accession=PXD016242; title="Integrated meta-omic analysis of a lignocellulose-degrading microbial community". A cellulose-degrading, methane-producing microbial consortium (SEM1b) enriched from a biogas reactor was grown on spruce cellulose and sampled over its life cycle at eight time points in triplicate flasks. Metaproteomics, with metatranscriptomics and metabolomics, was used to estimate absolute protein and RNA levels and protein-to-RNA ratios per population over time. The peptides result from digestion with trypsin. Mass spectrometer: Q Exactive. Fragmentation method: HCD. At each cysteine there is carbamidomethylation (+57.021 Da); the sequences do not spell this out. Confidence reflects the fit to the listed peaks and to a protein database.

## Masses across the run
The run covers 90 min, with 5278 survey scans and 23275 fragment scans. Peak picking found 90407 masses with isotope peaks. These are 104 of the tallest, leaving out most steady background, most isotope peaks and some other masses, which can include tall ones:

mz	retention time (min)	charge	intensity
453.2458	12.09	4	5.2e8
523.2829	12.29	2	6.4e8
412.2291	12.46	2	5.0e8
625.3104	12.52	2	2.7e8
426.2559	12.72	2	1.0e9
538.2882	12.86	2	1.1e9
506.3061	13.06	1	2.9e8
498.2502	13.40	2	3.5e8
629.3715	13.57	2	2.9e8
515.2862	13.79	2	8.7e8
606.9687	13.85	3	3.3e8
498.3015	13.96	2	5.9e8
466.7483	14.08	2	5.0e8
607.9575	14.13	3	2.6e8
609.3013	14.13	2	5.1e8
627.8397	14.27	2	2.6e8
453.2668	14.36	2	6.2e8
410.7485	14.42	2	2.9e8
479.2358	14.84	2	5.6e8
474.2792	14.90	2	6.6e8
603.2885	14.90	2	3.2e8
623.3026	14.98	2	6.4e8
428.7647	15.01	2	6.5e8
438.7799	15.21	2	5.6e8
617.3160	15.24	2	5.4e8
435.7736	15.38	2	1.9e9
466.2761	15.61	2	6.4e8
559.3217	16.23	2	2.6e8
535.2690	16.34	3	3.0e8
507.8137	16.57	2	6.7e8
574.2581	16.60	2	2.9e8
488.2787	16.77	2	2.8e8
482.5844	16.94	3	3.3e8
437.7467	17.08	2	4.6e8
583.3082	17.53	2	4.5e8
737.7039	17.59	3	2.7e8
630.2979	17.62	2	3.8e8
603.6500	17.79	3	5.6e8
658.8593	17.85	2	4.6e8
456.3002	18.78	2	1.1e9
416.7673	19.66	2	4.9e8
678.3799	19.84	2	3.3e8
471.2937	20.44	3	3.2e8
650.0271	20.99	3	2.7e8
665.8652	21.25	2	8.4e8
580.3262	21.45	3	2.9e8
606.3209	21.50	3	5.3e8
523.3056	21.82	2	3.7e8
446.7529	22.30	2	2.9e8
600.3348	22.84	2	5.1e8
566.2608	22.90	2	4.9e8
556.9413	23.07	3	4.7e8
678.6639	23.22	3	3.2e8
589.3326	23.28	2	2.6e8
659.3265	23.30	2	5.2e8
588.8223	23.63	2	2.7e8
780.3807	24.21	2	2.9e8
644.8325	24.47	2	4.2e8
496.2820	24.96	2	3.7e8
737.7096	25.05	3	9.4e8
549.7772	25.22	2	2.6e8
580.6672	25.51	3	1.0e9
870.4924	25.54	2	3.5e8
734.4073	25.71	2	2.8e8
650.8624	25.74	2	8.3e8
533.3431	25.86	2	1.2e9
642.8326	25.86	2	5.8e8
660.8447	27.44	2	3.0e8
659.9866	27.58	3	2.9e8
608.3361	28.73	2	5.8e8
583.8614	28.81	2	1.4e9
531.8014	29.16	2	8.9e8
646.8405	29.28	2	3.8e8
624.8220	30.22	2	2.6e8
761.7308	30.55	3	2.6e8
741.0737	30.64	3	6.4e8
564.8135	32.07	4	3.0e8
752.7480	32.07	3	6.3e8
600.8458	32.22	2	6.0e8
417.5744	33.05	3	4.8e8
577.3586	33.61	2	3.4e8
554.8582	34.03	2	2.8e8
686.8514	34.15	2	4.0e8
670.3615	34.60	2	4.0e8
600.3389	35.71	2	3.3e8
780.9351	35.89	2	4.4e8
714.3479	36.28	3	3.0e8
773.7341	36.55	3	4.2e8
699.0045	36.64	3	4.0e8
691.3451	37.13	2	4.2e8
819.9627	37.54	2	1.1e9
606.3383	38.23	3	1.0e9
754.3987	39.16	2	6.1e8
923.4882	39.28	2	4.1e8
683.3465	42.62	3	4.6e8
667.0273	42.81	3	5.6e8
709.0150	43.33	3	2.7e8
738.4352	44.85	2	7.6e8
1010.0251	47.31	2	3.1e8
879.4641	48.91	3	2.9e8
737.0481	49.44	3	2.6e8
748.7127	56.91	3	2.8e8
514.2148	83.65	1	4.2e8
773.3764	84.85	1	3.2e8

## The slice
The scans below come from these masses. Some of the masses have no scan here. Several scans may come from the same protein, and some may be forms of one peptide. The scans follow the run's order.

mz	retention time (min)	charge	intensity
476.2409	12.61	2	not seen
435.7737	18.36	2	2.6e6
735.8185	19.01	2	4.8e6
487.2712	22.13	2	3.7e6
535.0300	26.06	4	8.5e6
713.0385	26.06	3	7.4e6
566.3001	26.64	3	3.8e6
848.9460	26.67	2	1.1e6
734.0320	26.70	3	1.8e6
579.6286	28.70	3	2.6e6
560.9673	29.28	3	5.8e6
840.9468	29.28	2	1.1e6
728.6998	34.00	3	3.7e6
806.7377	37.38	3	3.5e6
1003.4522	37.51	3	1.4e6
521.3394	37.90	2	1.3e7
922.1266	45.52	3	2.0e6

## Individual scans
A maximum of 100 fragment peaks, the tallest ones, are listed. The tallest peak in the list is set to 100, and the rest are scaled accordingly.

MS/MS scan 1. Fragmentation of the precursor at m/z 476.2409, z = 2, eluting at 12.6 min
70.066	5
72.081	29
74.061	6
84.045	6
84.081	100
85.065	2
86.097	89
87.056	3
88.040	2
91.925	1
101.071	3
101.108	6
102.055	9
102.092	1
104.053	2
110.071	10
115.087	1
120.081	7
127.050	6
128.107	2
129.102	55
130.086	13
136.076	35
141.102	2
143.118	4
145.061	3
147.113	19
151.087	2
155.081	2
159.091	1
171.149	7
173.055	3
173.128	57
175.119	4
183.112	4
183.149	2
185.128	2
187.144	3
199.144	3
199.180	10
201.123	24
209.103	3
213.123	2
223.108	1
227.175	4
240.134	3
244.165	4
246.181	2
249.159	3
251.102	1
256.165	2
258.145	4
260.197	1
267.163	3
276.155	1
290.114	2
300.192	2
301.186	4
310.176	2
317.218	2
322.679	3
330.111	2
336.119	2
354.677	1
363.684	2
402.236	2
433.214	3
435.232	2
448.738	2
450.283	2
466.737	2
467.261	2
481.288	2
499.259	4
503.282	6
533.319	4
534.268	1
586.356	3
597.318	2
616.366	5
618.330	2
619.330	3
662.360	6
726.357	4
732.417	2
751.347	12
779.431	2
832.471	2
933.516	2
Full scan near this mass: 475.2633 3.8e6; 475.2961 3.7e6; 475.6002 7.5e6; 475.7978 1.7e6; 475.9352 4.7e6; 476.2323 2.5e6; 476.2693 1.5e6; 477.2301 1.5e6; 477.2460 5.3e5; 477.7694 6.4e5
Assignments:
y1 147.113
y2 244.165
y3 301.186
y4 402.236
y5 503.282
y6 616.366
y7 779.431
b2 173.055
b3 336.119
y1-H2O 129.102
y1-NH3 130.086
a2 145.061
immonium P 70.066
immonium T 74.061
immonium K-NH3 84.081
immonium L/I 86.097
immonium D 88.040
immonium K 101.108
immonium Y 136.076
First choice: GDYLTTGPK
Confidence: near certain
Protein: UDP-4-keto-6-deoxy-N-acetylglucosamine 4-aminotransferase (Cthe_2221, A3DHJ4, Acetivibrio thermocellus)
Further peaks fit a co-eluting peptide: KTVVTGIEM(ox)FRK/3 at m/z 475.60, with y3 450.283, b6 586.356, y4 597.318, y5 726.357

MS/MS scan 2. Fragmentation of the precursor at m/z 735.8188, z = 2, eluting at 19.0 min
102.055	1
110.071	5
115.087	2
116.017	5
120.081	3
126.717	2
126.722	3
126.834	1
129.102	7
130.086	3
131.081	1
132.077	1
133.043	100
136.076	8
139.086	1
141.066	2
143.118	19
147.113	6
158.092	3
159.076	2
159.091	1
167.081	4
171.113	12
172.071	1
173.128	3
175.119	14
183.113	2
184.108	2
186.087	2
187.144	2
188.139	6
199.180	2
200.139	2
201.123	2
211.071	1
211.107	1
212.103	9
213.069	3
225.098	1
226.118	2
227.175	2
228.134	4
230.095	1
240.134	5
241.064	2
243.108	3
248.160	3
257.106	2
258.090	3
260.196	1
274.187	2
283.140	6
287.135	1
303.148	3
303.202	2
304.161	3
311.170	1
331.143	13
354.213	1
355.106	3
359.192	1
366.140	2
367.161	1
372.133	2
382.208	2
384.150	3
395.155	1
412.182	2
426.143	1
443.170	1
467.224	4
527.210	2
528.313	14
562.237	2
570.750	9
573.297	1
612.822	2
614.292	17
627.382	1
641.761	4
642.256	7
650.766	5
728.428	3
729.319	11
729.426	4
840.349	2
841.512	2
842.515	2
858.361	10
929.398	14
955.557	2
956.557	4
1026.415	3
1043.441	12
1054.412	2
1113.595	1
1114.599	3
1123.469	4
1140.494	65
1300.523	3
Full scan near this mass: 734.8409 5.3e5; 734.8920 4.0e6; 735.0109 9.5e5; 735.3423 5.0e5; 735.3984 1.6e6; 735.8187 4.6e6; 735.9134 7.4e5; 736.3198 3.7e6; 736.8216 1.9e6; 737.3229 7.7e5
Assignments:
y1 175.119
y2 304.161
y3 467.224
y4 614.292
y5 729.319
y6 858.361
y7 929.398
y8 1043.441
y9 1140.494
y9²⁺ 570.750
y10 1300.523
y10²⁺ 650.766
b2 171.113
b3 331.143
y1-NH3 158.092
y2-NH3 287.135
y6-H2O 840.349
y8-NH3 1026.415
y9-NH3 1123.469
y9-NH3²⁺ 562.237
y10-H2O²⁺ 641.761
y10-NH3²⁺ 642.256
a2 143.118
a3 303.148
int(PN-CO) 184.108
int(NA) 186.087
int(PN) 212.103
int(CP-CO) 230.095
int(CP) 258.090
int(PNA) 283.140
int(CPN) 372.133
int(PNAE) 412.182
int(CPNA) 443.170
int(PNAED) 527.210
immonium E 102.055
immonium F 120.081
immonium C(cam) 133.043
immonium Y 136.076
First choice: GLCPNAEDFYER
Confidence: near certain
Protein: UDP-4-keto-6-deoxy-N-acetylglucosamine 4-aminotransferase (Cthe_2221, A3DHJ4, Acetivibrio thermocellus)

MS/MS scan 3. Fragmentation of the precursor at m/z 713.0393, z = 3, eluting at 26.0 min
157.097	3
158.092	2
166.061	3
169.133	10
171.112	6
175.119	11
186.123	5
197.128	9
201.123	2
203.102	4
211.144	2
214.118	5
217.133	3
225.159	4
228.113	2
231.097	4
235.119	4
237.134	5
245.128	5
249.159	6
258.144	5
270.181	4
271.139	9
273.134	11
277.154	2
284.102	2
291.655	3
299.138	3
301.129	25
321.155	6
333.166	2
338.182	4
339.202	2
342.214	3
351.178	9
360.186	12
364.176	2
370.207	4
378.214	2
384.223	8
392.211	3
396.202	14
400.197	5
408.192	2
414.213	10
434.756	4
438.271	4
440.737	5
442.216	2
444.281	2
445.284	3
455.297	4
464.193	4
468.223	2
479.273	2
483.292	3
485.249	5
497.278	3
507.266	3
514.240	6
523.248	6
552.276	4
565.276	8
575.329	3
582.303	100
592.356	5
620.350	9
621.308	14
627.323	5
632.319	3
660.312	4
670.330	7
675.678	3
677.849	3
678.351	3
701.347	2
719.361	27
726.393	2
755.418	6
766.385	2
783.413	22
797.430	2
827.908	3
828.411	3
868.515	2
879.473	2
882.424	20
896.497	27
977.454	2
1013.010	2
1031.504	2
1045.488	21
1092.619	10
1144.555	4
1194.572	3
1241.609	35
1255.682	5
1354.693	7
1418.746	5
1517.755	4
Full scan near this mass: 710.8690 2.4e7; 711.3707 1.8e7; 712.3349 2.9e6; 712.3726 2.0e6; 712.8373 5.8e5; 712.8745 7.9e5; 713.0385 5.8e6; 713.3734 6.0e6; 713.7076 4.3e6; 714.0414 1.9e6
Assignments:
y1 175.119
y2 338.182
y3 485.249
y4 582.303
y4²⁺ 291.655
y5 719.361
y5²⁺ 360.186
y6 882.424
y7 1045.488
y7²⁺ 523.248
y8 1144.555
y9 1241.609
y9²⁺ 621.308
y10 1354.693
y10²⁺ 677.849
y11 1517.755
y12²⁺ 827.908
b2 171.112
b3 270.181
b4 384.223
b5 483.292
b6 620.350
b7 783.413
b7²⁺ 392.211
b8 896.497
b9²⁺ 497.278
b10 1092.619
b11 1255.682
b12 1418.746
y1-NH3 158.092
y2-NH3 321.155
y3-NH3 468.223
y4-NH3 565.276
b7-NH3 766.385
b8-NH3 879.473
a5 455.297
a6 592.356
a7 755.418
int(GV) 157.097
int(PV-CO) 169.133
int(VN-CO) 186.123
int(PV) 197.128
int(IP) 211.144
int(VN) 214.118
int(PF-CO) 217.133
int(HP) 235.119
int(VH) 237.134
int(PF) 245.128
int(YI-CO) 249.159
int(GVN) 271.139
int(HY-CO) 273.134
int(YI) 277.154
int(HY) 301.129
int(NVH) 351.178
int(GVNV) 370.207
int(VHY) 400.197
int(PFY) 408.192
int(HYI) 414.213
int(YYH) 464.193
int(NVHY) 514.240
int(PVYYH) 660.312
y10²⁺ M+1 678.351
y12²⁺ M+1 828.411
First choice: IGVNVHYIPVYYHPFYR
Confidence: near certain
Protein: UDP-4-keto-6-deoxy-N-acetylglucosamine 4-aminotransferase (Cthe_2221, A3DHJ4, Acetivibrio thermocellus)

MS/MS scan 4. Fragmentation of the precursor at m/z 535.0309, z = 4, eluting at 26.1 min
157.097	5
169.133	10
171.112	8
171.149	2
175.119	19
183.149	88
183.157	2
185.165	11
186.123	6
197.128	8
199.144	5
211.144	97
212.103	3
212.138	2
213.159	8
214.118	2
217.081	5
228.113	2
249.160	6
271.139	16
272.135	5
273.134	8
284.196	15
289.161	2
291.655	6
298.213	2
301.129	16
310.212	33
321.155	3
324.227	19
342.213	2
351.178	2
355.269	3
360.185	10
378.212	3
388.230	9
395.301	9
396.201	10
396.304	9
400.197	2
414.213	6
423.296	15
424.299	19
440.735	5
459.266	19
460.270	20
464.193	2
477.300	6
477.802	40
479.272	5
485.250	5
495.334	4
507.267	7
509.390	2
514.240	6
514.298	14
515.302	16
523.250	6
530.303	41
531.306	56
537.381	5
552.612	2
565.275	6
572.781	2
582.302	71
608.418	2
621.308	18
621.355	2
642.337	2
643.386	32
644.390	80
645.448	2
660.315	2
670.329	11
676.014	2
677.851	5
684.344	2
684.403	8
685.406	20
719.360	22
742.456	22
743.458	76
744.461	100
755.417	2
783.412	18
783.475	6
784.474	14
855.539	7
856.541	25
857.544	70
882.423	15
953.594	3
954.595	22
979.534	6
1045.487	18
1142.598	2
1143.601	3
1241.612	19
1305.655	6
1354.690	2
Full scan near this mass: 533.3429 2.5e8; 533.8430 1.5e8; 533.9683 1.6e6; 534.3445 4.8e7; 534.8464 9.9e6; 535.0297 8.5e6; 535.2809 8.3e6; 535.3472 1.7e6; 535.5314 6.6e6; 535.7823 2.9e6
The same neutral mass as scan 3, in a different charge state and at about the same time. Shared peaks include scan 3's y5²⁺, y6, y7, y7²⁺, y9, y9²⁺, y10 and y10²⁺.
Assignments:
y1 175.119
y3 485.250
y4 582.302
y4²⁺ 291.655
y5 719.360
y5²⁺ 360.185
y6 882.423
y7 1045.487
y7²⁺ 523.250
y8²⁺ 572.781
y9 1241.612
y9²⁺ 621.308
y10 1354.690
y10²⁺ 677.851
b2 171.112
b7 783.412
y2-NH3 321.155
y4-NH3 565.275
a7 755.417
First choice: IGVNVHYIPVYYHPFYR
Confidence: near certain
Protein: UDP-4-keto-6-deoxy-N-acetylglucosamine 4-aminotransferase (Cthe_2221, A3DHJ4, Acetivibrio thermocellus)

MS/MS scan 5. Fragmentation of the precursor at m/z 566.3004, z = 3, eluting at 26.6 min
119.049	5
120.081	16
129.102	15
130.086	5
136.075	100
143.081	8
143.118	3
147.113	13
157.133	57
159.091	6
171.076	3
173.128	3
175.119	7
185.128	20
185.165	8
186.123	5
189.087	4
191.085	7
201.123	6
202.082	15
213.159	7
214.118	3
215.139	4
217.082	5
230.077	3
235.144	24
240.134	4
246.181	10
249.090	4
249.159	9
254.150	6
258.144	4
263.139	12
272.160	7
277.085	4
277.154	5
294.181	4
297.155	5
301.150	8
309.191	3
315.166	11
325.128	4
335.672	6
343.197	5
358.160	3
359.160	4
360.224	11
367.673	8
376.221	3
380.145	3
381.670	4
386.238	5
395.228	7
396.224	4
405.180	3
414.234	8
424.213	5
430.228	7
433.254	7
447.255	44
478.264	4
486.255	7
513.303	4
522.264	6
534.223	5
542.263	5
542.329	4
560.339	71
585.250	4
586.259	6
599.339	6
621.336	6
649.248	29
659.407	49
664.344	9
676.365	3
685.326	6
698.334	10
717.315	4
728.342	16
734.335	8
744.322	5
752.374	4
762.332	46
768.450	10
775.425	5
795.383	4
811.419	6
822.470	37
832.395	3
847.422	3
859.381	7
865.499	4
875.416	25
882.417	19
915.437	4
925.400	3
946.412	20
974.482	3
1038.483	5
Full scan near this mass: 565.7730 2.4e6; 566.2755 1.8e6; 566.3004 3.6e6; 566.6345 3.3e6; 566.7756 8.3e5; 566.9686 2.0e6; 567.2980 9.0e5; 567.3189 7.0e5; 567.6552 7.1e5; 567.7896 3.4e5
Assignments:
y1 147.113
y2 246.181
y3 360.224
y4 447.255
y5 560.339
y6 659.407
y7 822.470
y13²⁺ 775.425
b2 277.085
b3 405.180
b4 534.223
b5 649.248
b5²⁺ 325.128
b6 762.332
b6²⁺ 381.670
b7 875.416
b8 1038.483
y1-H2O 129.102
y1-NH3 130.086
y3-NH3 343.197
y4-NH3 430.228
y5-H2O 542.329
y5-NH3²⁺ 272.160
b5-CH4SO 585.250
b6-CH4SO 698.334
b6-H2O 744.322
b7-CH4SO 811.419
b8-CH4SO 974.482
a2 249.090
a6 734.335
a7 847.422
int(IS-CO) 173.128
int(VI-CO) 185.165
int(NV-CO) 186.123
int(IS) 201.123
int(SN) 202.082
int(VI) 213.159
int(NV) 214.118
int(YV-CO) 235.144
int(EK-H2O) 240.134
int(LY-CO) 249.159
int(EK) 258.144
int(YV) 263.139
int(LY) 277.154
int(ISN-H2O) 297.155
int(SNV) 301.150
int(ISN) 315.166
int(EDI) 358.160
int(LYV) 376.221
int(VISN) 414.234
int(KEDI) 486.255
immonium Y 136.075
First choice: M(ox)EKEDILYVISNVK
Confidence: near certain
Protein: UDP-4-keto-6-deoxy-N-acetylglucosamine 4-aminotransferase (Cthe_2221, A3DHJ4, Acetivibrio thermocellus)
Further peaks fit a co-eluting peptide: ALSMWM(ox)TFK/2 at m/z 565.77, with b2 185.128, y2 294.181, y3 395.228, y4 542.263, y5 728.342, y6 859.381, y7 946.412

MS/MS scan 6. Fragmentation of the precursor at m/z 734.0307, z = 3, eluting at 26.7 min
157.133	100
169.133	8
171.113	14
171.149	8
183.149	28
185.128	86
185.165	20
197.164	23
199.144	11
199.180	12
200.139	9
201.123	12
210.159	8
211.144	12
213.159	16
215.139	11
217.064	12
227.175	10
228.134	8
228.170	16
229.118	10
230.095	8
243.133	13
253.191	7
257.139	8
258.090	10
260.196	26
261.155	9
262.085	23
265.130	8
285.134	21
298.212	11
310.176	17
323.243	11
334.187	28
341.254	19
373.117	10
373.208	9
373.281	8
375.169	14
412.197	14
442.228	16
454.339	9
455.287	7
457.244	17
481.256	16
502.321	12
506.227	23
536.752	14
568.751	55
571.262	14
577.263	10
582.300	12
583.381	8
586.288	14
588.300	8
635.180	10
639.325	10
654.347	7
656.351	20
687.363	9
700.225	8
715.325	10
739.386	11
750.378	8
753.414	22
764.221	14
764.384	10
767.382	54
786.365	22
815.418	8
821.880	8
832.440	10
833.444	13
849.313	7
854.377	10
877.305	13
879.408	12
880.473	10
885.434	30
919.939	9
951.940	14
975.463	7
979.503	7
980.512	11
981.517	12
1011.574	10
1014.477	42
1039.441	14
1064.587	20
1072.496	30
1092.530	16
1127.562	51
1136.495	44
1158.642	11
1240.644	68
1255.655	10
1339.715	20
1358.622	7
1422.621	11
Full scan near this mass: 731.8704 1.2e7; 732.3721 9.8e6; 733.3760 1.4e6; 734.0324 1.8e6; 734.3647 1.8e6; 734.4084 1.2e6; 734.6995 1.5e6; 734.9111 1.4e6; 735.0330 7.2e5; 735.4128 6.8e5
Assignments:
y2 260.196
y3 373.281
y4 502.321
y6 764.384
y7 879.408
y8 1039.441
y9 1136.495
y9²⁺ 568.751
y12 1422.621
y16²⁺ 951.940
b2 185.128
b3 298.212
b10 1064.587
y7-CH4SO 815.418
y9-CH4SO 1072.496
y9-CH4SO²⁺ 536.752
y12-CH4SO 1358.622
y16-CH4SO²⁺ 919.939
a2 157.133
int(PVH) 334.187
int(PCD) 373.117
int(PVHF) 481.256
int(PVHFT) 582.300
int(PCDM(ox)D) 635.180
int(PVHFTG) 639.325
int(PCDM(ox)DE) 764.221
First choice: AIIPVHFTGQPCDM(ox)DEILK
Confidence: near certain
Protein: UDP-4-keto-6-deoxy-N-acetylglucosamine 4-aminotransferase (Cthe_2221, A3DHJ4, Acetivibrio thermocellus)
Further peaks fit a co-eluting peptide: KVILEVAEEFYK/2 at m/z 734.41, with b2 228.170, y2 310.176, b3 341.254, b4 454.339, y3 457.244, b5 583.381, y4 586.288, y5 715.325, y6 786.365, y7 885.434, b9 1011.574, y8 1014.477, y9 1127.562, b10 1158.642, y10 1240.644, y11 1339.715

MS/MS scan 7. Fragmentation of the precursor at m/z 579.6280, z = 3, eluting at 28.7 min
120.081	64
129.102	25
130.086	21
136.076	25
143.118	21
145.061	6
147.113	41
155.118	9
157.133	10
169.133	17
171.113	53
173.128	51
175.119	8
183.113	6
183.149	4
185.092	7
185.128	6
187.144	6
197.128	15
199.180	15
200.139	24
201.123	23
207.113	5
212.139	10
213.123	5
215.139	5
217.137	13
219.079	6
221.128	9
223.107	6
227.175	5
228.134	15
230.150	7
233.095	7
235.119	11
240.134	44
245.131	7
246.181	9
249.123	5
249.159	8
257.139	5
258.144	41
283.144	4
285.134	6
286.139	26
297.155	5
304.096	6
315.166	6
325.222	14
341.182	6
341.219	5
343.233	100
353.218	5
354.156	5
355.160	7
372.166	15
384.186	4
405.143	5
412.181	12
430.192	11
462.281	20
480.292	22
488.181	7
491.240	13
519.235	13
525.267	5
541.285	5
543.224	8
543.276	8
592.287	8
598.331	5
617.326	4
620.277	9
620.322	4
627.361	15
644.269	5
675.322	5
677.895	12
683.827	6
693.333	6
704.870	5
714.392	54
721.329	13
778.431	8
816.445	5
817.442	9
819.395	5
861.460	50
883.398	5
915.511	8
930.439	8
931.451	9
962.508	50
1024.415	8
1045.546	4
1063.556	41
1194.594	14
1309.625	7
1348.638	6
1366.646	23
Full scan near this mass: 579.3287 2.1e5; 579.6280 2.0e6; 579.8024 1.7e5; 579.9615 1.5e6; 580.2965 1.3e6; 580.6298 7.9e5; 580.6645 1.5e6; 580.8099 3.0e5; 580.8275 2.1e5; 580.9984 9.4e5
Assignments:
y1 147.113
y2 246.181
y3 343.233
y4 480.292
y5 627.361
y6 714.392
y7 861.460
y8 962.508
y9 1063.556
y10 1194.594
y11 1309.625
y12 1366.646
y12²⁺ 683.827
b2 171.113
b3 258.144
b6 543.276
y1-H2O 129.102
y1-NH3 130.086
y3-H2O 325.222
y4-H2O 462.281
y9-H2O 1045.546
y12-H2O 1348.638
b3-H2O 240.134
b4-H2O 353.218
b6-H2O 525.267
a2 143.118
a3 230.150
int(GS) 145.061
int(PV-CO) 169.133
int(SL-CO) 173.128
int(SL-H2O) 183.113
int(PV) 197.128
int(SL) 201.123
int(TF-CO) 221.128
int(MT) 233.095
int(HP) 235.119
int(TF) 249.123
int(FH-CO) 257.139
int(FH) 285.134
int(LGD) 286.139
int(GDM) 304.096
int(GSLG) 315.166
int(SFH-H2O) 354.156
int(SFH) 372.166
int(GDMT) 405.143
int(FSFH) 519.235
immonium F 120.081
First choice: IGSLGDMTTFSFHPVK
Confidence: near certain
Protein: UDP-4-keto-6-deoxy-N-acetylglucosamine 4-aminotransferase (Cthe_2221, A3DHJ4, Acetivibrio thermocellus)

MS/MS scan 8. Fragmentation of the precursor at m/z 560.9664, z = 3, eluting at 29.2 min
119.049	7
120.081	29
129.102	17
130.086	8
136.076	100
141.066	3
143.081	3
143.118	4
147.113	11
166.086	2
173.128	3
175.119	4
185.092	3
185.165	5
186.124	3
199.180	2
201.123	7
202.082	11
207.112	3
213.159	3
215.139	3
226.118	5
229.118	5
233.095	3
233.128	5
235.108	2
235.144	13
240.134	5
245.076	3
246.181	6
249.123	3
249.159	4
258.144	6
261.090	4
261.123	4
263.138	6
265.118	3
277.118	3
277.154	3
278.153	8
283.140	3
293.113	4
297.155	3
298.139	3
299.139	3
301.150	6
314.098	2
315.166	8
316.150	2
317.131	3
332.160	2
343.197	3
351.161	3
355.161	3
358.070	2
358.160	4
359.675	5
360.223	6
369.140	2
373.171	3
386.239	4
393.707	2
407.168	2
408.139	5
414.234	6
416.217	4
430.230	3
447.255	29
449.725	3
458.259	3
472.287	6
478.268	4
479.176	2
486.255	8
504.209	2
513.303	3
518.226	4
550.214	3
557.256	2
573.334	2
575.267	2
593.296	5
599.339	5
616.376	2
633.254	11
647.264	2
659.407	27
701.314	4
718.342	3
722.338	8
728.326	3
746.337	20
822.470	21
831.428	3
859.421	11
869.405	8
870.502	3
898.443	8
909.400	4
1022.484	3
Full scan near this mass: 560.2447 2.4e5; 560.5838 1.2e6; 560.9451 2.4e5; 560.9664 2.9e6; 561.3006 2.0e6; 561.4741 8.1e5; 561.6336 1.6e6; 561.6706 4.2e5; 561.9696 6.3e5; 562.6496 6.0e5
Against scan 5, this peptide measures about 16.00 Da lighter. Recurring here: that scan's y1, y2, y3, y4, y6 and y7. Moved by the same mass, divided by the ion's charge: that scan's b2 to 261.090, b4 to 518.226, b5 to 633.254, b5²⁺ to 317.131, b6 to 746.337.
Assignments:
y1 147.113
y2 246.181
y3 360.223
y4 447.255
y6 659.407
y7 822.470
b2 261.090
b4 518.226
b5 633.254
b5²⁺ 317.131
b6 746.337
b7 859.421
b8 1022.484
y1-H2O 129.102
y1-NH3 130.086
y3-NH3 343.197
y4-NH3 430.230
y10-H2O²⁺ 573.334
b6-H2O 728.326
a2 233.095
a6 718.342
a7 831.428
int(IS-CO) 173.128
int(VI-CO) 185.165
int(IS) 201.123
int(SN) 202.082
int(VI) 213.159
int(DI) 229.118
int(YV-CO) 235.144
int(EK-H2O) 240.134
int(ED) 245.076
int(LY-CO) 249.159
int(EK) 258.144
int(YV) 263.138
int(LY) 277.154
int(SNV-H2O) 283.140
int(ISN-H2O) 297.155
int(SNV) 301.150
int(ISN) 315.166
int(KED-H2O) 355.161
int(EDI) 358.160
int(KED) 373.171
int(VISN) 414.234
int(KEDI) 486.255
immonium Y 136.076
First choice: MEKEDILYVISNVK
Confidence: near certain
Protein: UDP-4-keto-6-deoxy-N-acetylglucosamine 4-aminotransferase (Cthe_2221, A3DHJ4, Acetivibrio thermocellus)

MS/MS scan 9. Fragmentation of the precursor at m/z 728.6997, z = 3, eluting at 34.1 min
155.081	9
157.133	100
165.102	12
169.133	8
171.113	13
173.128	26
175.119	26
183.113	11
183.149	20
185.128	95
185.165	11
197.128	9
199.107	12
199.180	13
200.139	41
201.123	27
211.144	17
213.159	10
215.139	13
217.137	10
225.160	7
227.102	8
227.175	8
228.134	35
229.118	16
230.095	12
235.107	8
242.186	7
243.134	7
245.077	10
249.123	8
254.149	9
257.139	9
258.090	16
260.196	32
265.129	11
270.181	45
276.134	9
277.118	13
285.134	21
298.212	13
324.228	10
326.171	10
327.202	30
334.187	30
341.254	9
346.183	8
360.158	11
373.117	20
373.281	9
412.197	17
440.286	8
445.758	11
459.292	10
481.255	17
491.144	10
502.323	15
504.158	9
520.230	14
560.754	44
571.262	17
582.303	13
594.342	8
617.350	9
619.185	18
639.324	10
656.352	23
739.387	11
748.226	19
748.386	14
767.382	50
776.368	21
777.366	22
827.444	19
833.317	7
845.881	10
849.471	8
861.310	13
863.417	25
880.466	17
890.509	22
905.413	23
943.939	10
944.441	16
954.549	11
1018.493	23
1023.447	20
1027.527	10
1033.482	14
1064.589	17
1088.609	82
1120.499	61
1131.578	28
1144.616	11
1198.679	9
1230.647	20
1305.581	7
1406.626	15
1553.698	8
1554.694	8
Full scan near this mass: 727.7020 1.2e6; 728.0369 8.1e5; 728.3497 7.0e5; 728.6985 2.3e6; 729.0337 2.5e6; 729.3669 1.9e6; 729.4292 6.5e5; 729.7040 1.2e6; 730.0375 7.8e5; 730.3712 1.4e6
Compared with scan 6, this peptide measures about 15.99 Da lighter. Shared peaks include that scan's b2, b3, b10, y2, y3 and y4. Moved by the same mass, divided by the ion's charge: that scan's y6 to 748.386, y7 to 863.417, y8 to 1023.447, y9 to 1120.499, y9²⁺ to 560.754.
Assignments:
y2 260.196
y3 373.281
y4 502.323
y5 617.350
y6 748.386
y7 863.417
y8 1023.447
y9 1120.499
y9²⁺ 560.754
y11 1305.581
y12 1406.626
y13 1553.698
y14²⁺ 845.881
y16²⁺ 943.939
b2 185.128
b3 298.212
b10 1064.589
y2-H2O 242.186
b11-NH3 1144.616
a2 157.133
int(IIP) 324.228
int(PVH) 334.187
int(PCD) 373.117
int(PVHF) 481.255
int(DMDE) 491.144
int(PCDM) 504.158
int(PVHFT) 582.303
int(PCDMD) 619.185
int(PVHFTG) 639.324
int(PCDMDE) 748.226
y16²⁺ M+1 944.441
y13 M+1 1554.694
First choice: AIIPVHFTGQPCDMDEILK
Confidence: near certain
Protein: UDP-4-keto-6-deoxy-N-acetylglucosamine 4-aminotransferase (Cthe_2221, A3DHJ4, Acetivibrio thermocellus)

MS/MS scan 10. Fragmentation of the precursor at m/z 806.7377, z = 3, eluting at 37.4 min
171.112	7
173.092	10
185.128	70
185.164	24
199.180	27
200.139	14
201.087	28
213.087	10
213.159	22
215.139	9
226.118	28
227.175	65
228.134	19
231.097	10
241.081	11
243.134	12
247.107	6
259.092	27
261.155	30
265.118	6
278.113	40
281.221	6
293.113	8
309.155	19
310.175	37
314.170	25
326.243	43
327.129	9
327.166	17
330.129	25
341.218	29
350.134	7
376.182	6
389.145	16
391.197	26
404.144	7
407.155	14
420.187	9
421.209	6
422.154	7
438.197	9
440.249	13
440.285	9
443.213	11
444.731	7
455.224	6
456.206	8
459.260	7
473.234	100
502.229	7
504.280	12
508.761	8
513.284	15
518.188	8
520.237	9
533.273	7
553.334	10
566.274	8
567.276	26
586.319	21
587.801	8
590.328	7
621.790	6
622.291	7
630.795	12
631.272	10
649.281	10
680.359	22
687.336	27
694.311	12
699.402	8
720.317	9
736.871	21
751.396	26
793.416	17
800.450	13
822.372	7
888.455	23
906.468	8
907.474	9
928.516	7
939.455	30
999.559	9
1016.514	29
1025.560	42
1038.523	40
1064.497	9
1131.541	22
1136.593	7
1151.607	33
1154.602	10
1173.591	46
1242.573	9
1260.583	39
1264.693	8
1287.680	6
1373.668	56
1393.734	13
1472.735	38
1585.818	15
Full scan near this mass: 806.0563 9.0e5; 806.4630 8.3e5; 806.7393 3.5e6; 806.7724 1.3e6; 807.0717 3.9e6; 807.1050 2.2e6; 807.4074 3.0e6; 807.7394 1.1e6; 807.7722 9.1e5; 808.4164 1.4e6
Assignments:
y2 310.175
y5 567.276
y6 680.359
y7 751.396
y8 888.455
y8²⁺ 444.731
y10 1016.514
y10²⁺ 508.761
y11 1131.541
y11²⁺ 566.274
y12 1260.583
y12²⁺ 630.795
y13 1373.668
y13²⁺ 687.336
y14 1472.735
y14²⁺ 736.871
y15 1585.818
y15²⁺ 793.416
b2 185.128
b3 314.170
b4 443.213
b6 720.317
b11 1287.680
y3-H2O 421.209
y12-H2O 1242.573
y12-H2O²⁺ 621.790
int(LLV) 326.243
int(AEE) 330.129
int(NLL) 341.218
int(EYN-H2O) 389.145
int(YNL) 391.197
int(EEY-H2O) 404.144
int(EYN) 407.155
int(EEY) 422.154
int(NLLV) 440.285
int(YNLL) 504.280
int(EYNL) 520.237
y12-H2O²⁺ M+1 622.291
First choice: IAEEYNLLVIEDGAHALGAEYK
Confidence: very likely
Protein: UDP-4-keto-6-deoxy-N-acetylglucosamine 4-aminotransferase (Cthe_2221, A3DHJ4, Acetivibrio thermocellus)

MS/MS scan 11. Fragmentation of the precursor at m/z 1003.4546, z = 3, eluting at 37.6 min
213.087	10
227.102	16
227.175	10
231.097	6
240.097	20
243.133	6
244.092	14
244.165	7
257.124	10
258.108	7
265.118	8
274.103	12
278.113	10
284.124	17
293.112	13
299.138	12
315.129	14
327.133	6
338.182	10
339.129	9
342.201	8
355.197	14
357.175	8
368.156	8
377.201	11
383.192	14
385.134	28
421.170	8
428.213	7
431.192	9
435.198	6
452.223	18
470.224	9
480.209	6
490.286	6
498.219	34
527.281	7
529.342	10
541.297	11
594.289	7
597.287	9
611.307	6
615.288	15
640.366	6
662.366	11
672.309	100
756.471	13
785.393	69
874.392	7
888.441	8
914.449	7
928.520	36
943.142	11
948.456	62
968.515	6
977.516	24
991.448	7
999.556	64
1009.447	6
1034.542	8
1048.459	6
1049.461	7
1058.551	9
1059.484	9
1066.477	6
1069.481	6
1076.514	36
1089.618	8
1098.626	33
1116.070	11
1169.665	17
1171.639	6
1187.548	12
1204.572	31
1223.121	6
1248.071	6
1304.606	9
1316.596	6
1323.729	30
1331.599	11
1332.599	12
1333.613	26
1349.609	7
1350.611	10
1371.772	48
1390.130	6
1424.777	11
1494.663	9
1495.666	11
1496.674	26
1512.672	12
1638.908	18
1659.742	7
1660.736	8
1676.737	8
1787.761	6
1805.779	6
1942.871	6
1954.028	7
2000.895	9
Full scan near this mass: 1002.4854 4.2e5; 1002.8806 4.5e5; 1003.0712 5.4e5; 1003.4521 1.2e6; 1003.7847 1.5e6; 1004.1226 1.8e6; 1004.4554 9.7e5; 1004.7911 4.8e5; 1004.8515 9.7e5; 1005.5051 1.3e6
Assignments:
y2 338.182
y3 452.223
y4 615.288
y5 672.309
y6 785.393
y7 948.456
y8 1076.514
y9 1204.572
y10 1333.613
y11 1496.674
y12 1659.742
y14 1942.871
b2 231.097
b9 1009.447
b10 1066.477
b12 1349.609
b13 1512.672
y3-NH3 435.198
y8-NH3 1059.484
y9-NH3 1187.548
y10-NH3 1316.596
b2-H2O 213.087
b4-H2O 385.134
b5-H2O 498.219
b6-H2O 611.307
b9-H2O 991.448
b10-H2O 1048.459
b12-H2O 1331.599
b13-H2O 1494.663
b15-NH3 1787.761
int(LL) 227.175
int(EQ-H2O) 240.097
int(LE) 243.133
int(EN) 244.092
int(QQ) 257.124
int(EQ) 258.108
int(YE-CO) 265.118
int(TGD) 274.103
int(YN) 278.113
int(YE) 293.112
int(YY-CO) 299.138
int(YY) 327.133
int(DLL) 342.201
int(LEN) 357.175
int(YEQ) 421.170
b10-H2O M+1 1049.461
b12-H2O M+1 1332.599
b12 M+1 1350.611
b13-H2O M+1 1495.666
y12 M+1 1660.736
First choice: ETGDLLENHGPWYYEQQYLGYNYR
Confidence: near certain
Protein: UDP-4-keto-6-deoxy-N-acetylglucosamine 4-aminotransferase (Cthe_2221, A3DHJ4, Acetivibrio thermocellus)

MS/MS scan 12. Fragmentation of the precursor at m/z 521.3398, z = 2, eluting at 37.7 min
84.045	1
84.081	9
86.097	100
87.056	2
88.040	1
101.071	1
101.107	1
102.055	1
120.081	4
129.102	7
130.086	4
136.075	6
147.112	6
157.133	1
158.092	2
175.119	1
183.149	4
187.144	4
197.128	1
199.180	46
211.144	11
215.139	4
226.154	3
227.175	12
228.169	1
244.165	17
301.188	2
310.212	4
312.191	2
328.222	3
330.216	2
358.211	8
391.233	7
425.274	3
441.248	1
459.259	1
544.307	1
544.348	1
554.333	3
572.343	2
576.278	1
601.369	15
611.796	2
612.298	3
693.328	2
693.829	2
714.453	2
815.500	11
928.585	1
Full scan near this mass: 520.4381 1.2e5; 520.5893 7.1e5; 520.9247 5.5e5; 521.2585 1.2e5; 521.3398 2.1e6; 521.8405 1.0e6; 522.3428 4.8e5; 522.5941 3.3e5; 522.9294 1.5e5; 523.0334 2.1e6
Assignments:
y1 147.112
y2 244.165
y3 391.233
y5 601.369
y5²⁺ 301.188
y6 714.453
y7 815.500
y8 928.585
b2 227.175
b3 328.222
y1-H2O 129.102
y1-NH3 130.086
y2-H2O 226.154
b3-H2O 310.212
a2 199.180
int(LP-CO) 183.149
int(IT-CO) 187.144
int(IT-H2O) 197.128
int(LP) 211.144
int(IT) 215.139
int(TLP) 312.191
int(PLF) 358.211
int(ITLP) 425.274
immonium K-NH3 84.081
immonium L/I 86.097
immonium K 101.107
immonium F 120.081
First choice: IITLPLFPK
Confidence: near certain
Protein: UDP-4-keto-6-deoxy-N-acetylglucosamine 4-aminotransferase (Cthe_2221, A3DHJ4, Acetivibrio thermocellus)

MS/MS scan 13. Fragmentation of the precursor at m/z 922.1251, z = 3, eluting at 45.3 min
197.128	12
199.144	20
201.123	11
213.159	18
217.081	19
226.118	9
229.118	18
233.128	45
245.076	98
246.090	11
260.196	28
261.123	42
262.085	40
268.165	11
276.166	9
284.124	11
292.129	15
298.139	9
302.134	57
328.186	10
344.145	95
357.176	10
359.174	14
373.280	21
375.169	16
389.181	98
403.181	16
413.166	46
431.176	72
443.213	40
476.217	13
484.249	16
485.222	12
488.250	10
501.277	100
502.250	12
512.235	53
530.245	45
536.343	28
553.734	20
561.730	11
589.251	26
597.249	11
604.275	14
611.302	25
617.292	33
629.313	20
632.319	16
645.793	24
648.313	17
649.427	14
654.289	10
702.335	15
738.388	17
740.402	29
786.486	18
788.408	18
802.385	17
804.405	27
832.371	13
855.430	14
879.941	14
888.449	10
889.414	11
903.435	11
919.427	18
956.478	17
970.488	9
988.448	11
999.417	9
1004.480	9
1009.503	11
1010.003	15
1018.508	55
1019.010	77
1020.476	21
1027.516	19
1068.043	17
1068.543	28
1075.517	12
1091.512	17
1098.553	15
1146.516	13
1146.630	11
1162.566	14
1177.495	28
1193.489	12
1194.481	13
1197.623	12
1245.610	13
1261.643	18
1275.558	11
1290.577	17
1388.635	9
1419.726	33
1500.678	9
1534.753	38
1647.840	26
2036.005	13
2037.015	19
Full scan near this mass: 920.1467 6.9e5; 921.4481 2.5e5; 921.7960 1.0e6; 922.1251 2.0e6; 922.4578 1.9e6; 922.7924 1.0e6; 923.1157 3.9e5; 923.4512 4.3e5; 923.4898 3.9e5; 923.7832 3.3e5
Assignments:
y2 260.196
y3 373.280
y4 536.343
y5 649.427
y6 786.486
y9 1146.630
y12 1419.726
y13 1534.753
y14 1647.840
y15²⁺ 888.449
y17 2036.005
y17²⁺ 1018.508
y18²⁺ 1068.043
b3 302.134
b4 431.176
b5 530.245
b6 629.313
y15-NH3²⁺ 879.941
y17-H2O²⁺ 1009.503
y17-NH3²⁺ 1010.003
b3-H2O 284.124
b4-H2O 413.166
b5-H2O 512.235
b6-H2O 611.302
b9-H2O 970.488
b10-H2O 1098.553
a4 403.181
a5 502.250
int(EVV) 328.186
int(VDE) 344.145
int(QLD) 357.176
int(PYQ) 389.181
int(VDEV) 443.213
int(VPYQ) 488.250
int(PYQLD) 617.292
y17²⁺ M+1 1019.010
y18²⁺ M+1 1068.543
y17 M+1 2037.015
First choice: SVDEVVVPYQLDGTDSSWHLYILK isolated at M+1
Confidence: very likely
Protein: UDP-4-keto-6-deoxy-N-acetylglucosamine 4-aminotransferase (Cthe_2221, A3DHJ4, Acetivibrio thermocellus)

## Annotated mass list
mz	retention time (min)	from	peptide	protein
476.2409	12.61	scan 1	GDYLTTGPK	UDP-4-keto-6-deoxy-N-acetylglucosamine 4-aminotransferase (A3DHJ4)
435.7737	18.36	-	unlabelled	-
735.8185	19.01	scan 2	GLCPNAEDFYER	UDP-4-keto-6-deoxy-N-acetylglucosamine 4-aminotransferase (A3DHJ4)
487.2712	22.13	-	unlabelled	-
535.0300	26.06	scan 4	IGVNVHYIPVYYHPFYR	UDP-4-keto-6-deoxy-N-acetylglucosamine 4-aminotransferase (A3DHJ4)
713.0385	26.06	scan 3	IGVNVHYIPVYYHPFYR	UDP-4-keto-6-deoxy-N-acetylglucosamine 4-aminotransferase (A3DHJ4)
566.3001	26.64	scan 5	M(ox)EKEDILYVISNVK	UDP-4-keto-6-deoxy-N-acetylglucosamine 4-aminotransferase (A3DHJ4)
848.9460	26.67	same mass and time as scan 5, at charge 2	M(ox)EKEDILYVISNVK	UDP-4-keto-6-deoxy-N-acetylglucosamine 4-aminotransferase (A3DHJ4)
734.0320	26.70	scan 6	AIIPVHFTGQPCDM(ox)DEILK	UDP-4-keto-6-deoxy-N-acetylglucosamine 4-aminotransferase (A3DHJ4)
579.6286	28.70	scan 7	IGSLGDMTTFSFHPVK	UDP-4-keto-6-deoxy-N-acetylglucosamine 4-aminotransferase (A3DHJ4)
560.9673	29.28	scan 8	MEKEDILYVISNVK	UDP-4-keto-6-deoxy-N-acetylglucosamine 4-aminotransferase (A3DHJ4)
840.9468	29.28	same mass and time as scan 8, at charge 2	MEKEDILYVISNVK	UDP-4-keto-6-deoxy-N-acetylglucosamine 4-aminotransferase (A3DHJ4)
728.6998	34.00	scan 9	AIIPVHFTGQPCDMDEILK	UDP-4-keto-6-deoxy-N-acetylglucosamine 4-aminotransferase (A3DHJ4)
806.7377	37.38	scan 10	IAEEYNLLVIEDGAHALGAEYK	UDP-4-keto-6-deoxy-N-acetylglucosamine 4-aminotransferase (A3DHJ4)
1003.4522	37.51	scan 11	ETGDLLENHGPWYYEQQYLGYNYR	UDP-4-keto-6-deoxy-N-acetylglucosamine 4-aminotransferase (A3DHJ4)
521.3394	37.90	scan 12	IITLPLFPK	UDP-4-keto-6-deoxy-N-acetylglucosamine 4-aminotransferase (A3DHJ4)
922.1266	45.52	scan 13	SVDEVVVPYQLDGTDSSWHLYILK isolated at M+1	UDP-4-keto-6-deoxy-N-acetylglucosamine 4-aminotransferase (A3DHJ4)

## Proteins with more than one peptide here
- Scans 1, 2, 3, 4, 5, 6, 7, 8, 9, 10, 11, 12 and 13: 10 peptides of UDP-4-keto-6-deoxy-N-acetylglucosamine 4-aminotransferase (Cthe_2221, A3DHJ4, Acetivibrio thermocellus). These scans cover residues 31-39, 129-169, 173-188, 220-243, 279-302, 324-340 and 347-381 of its 389 residues.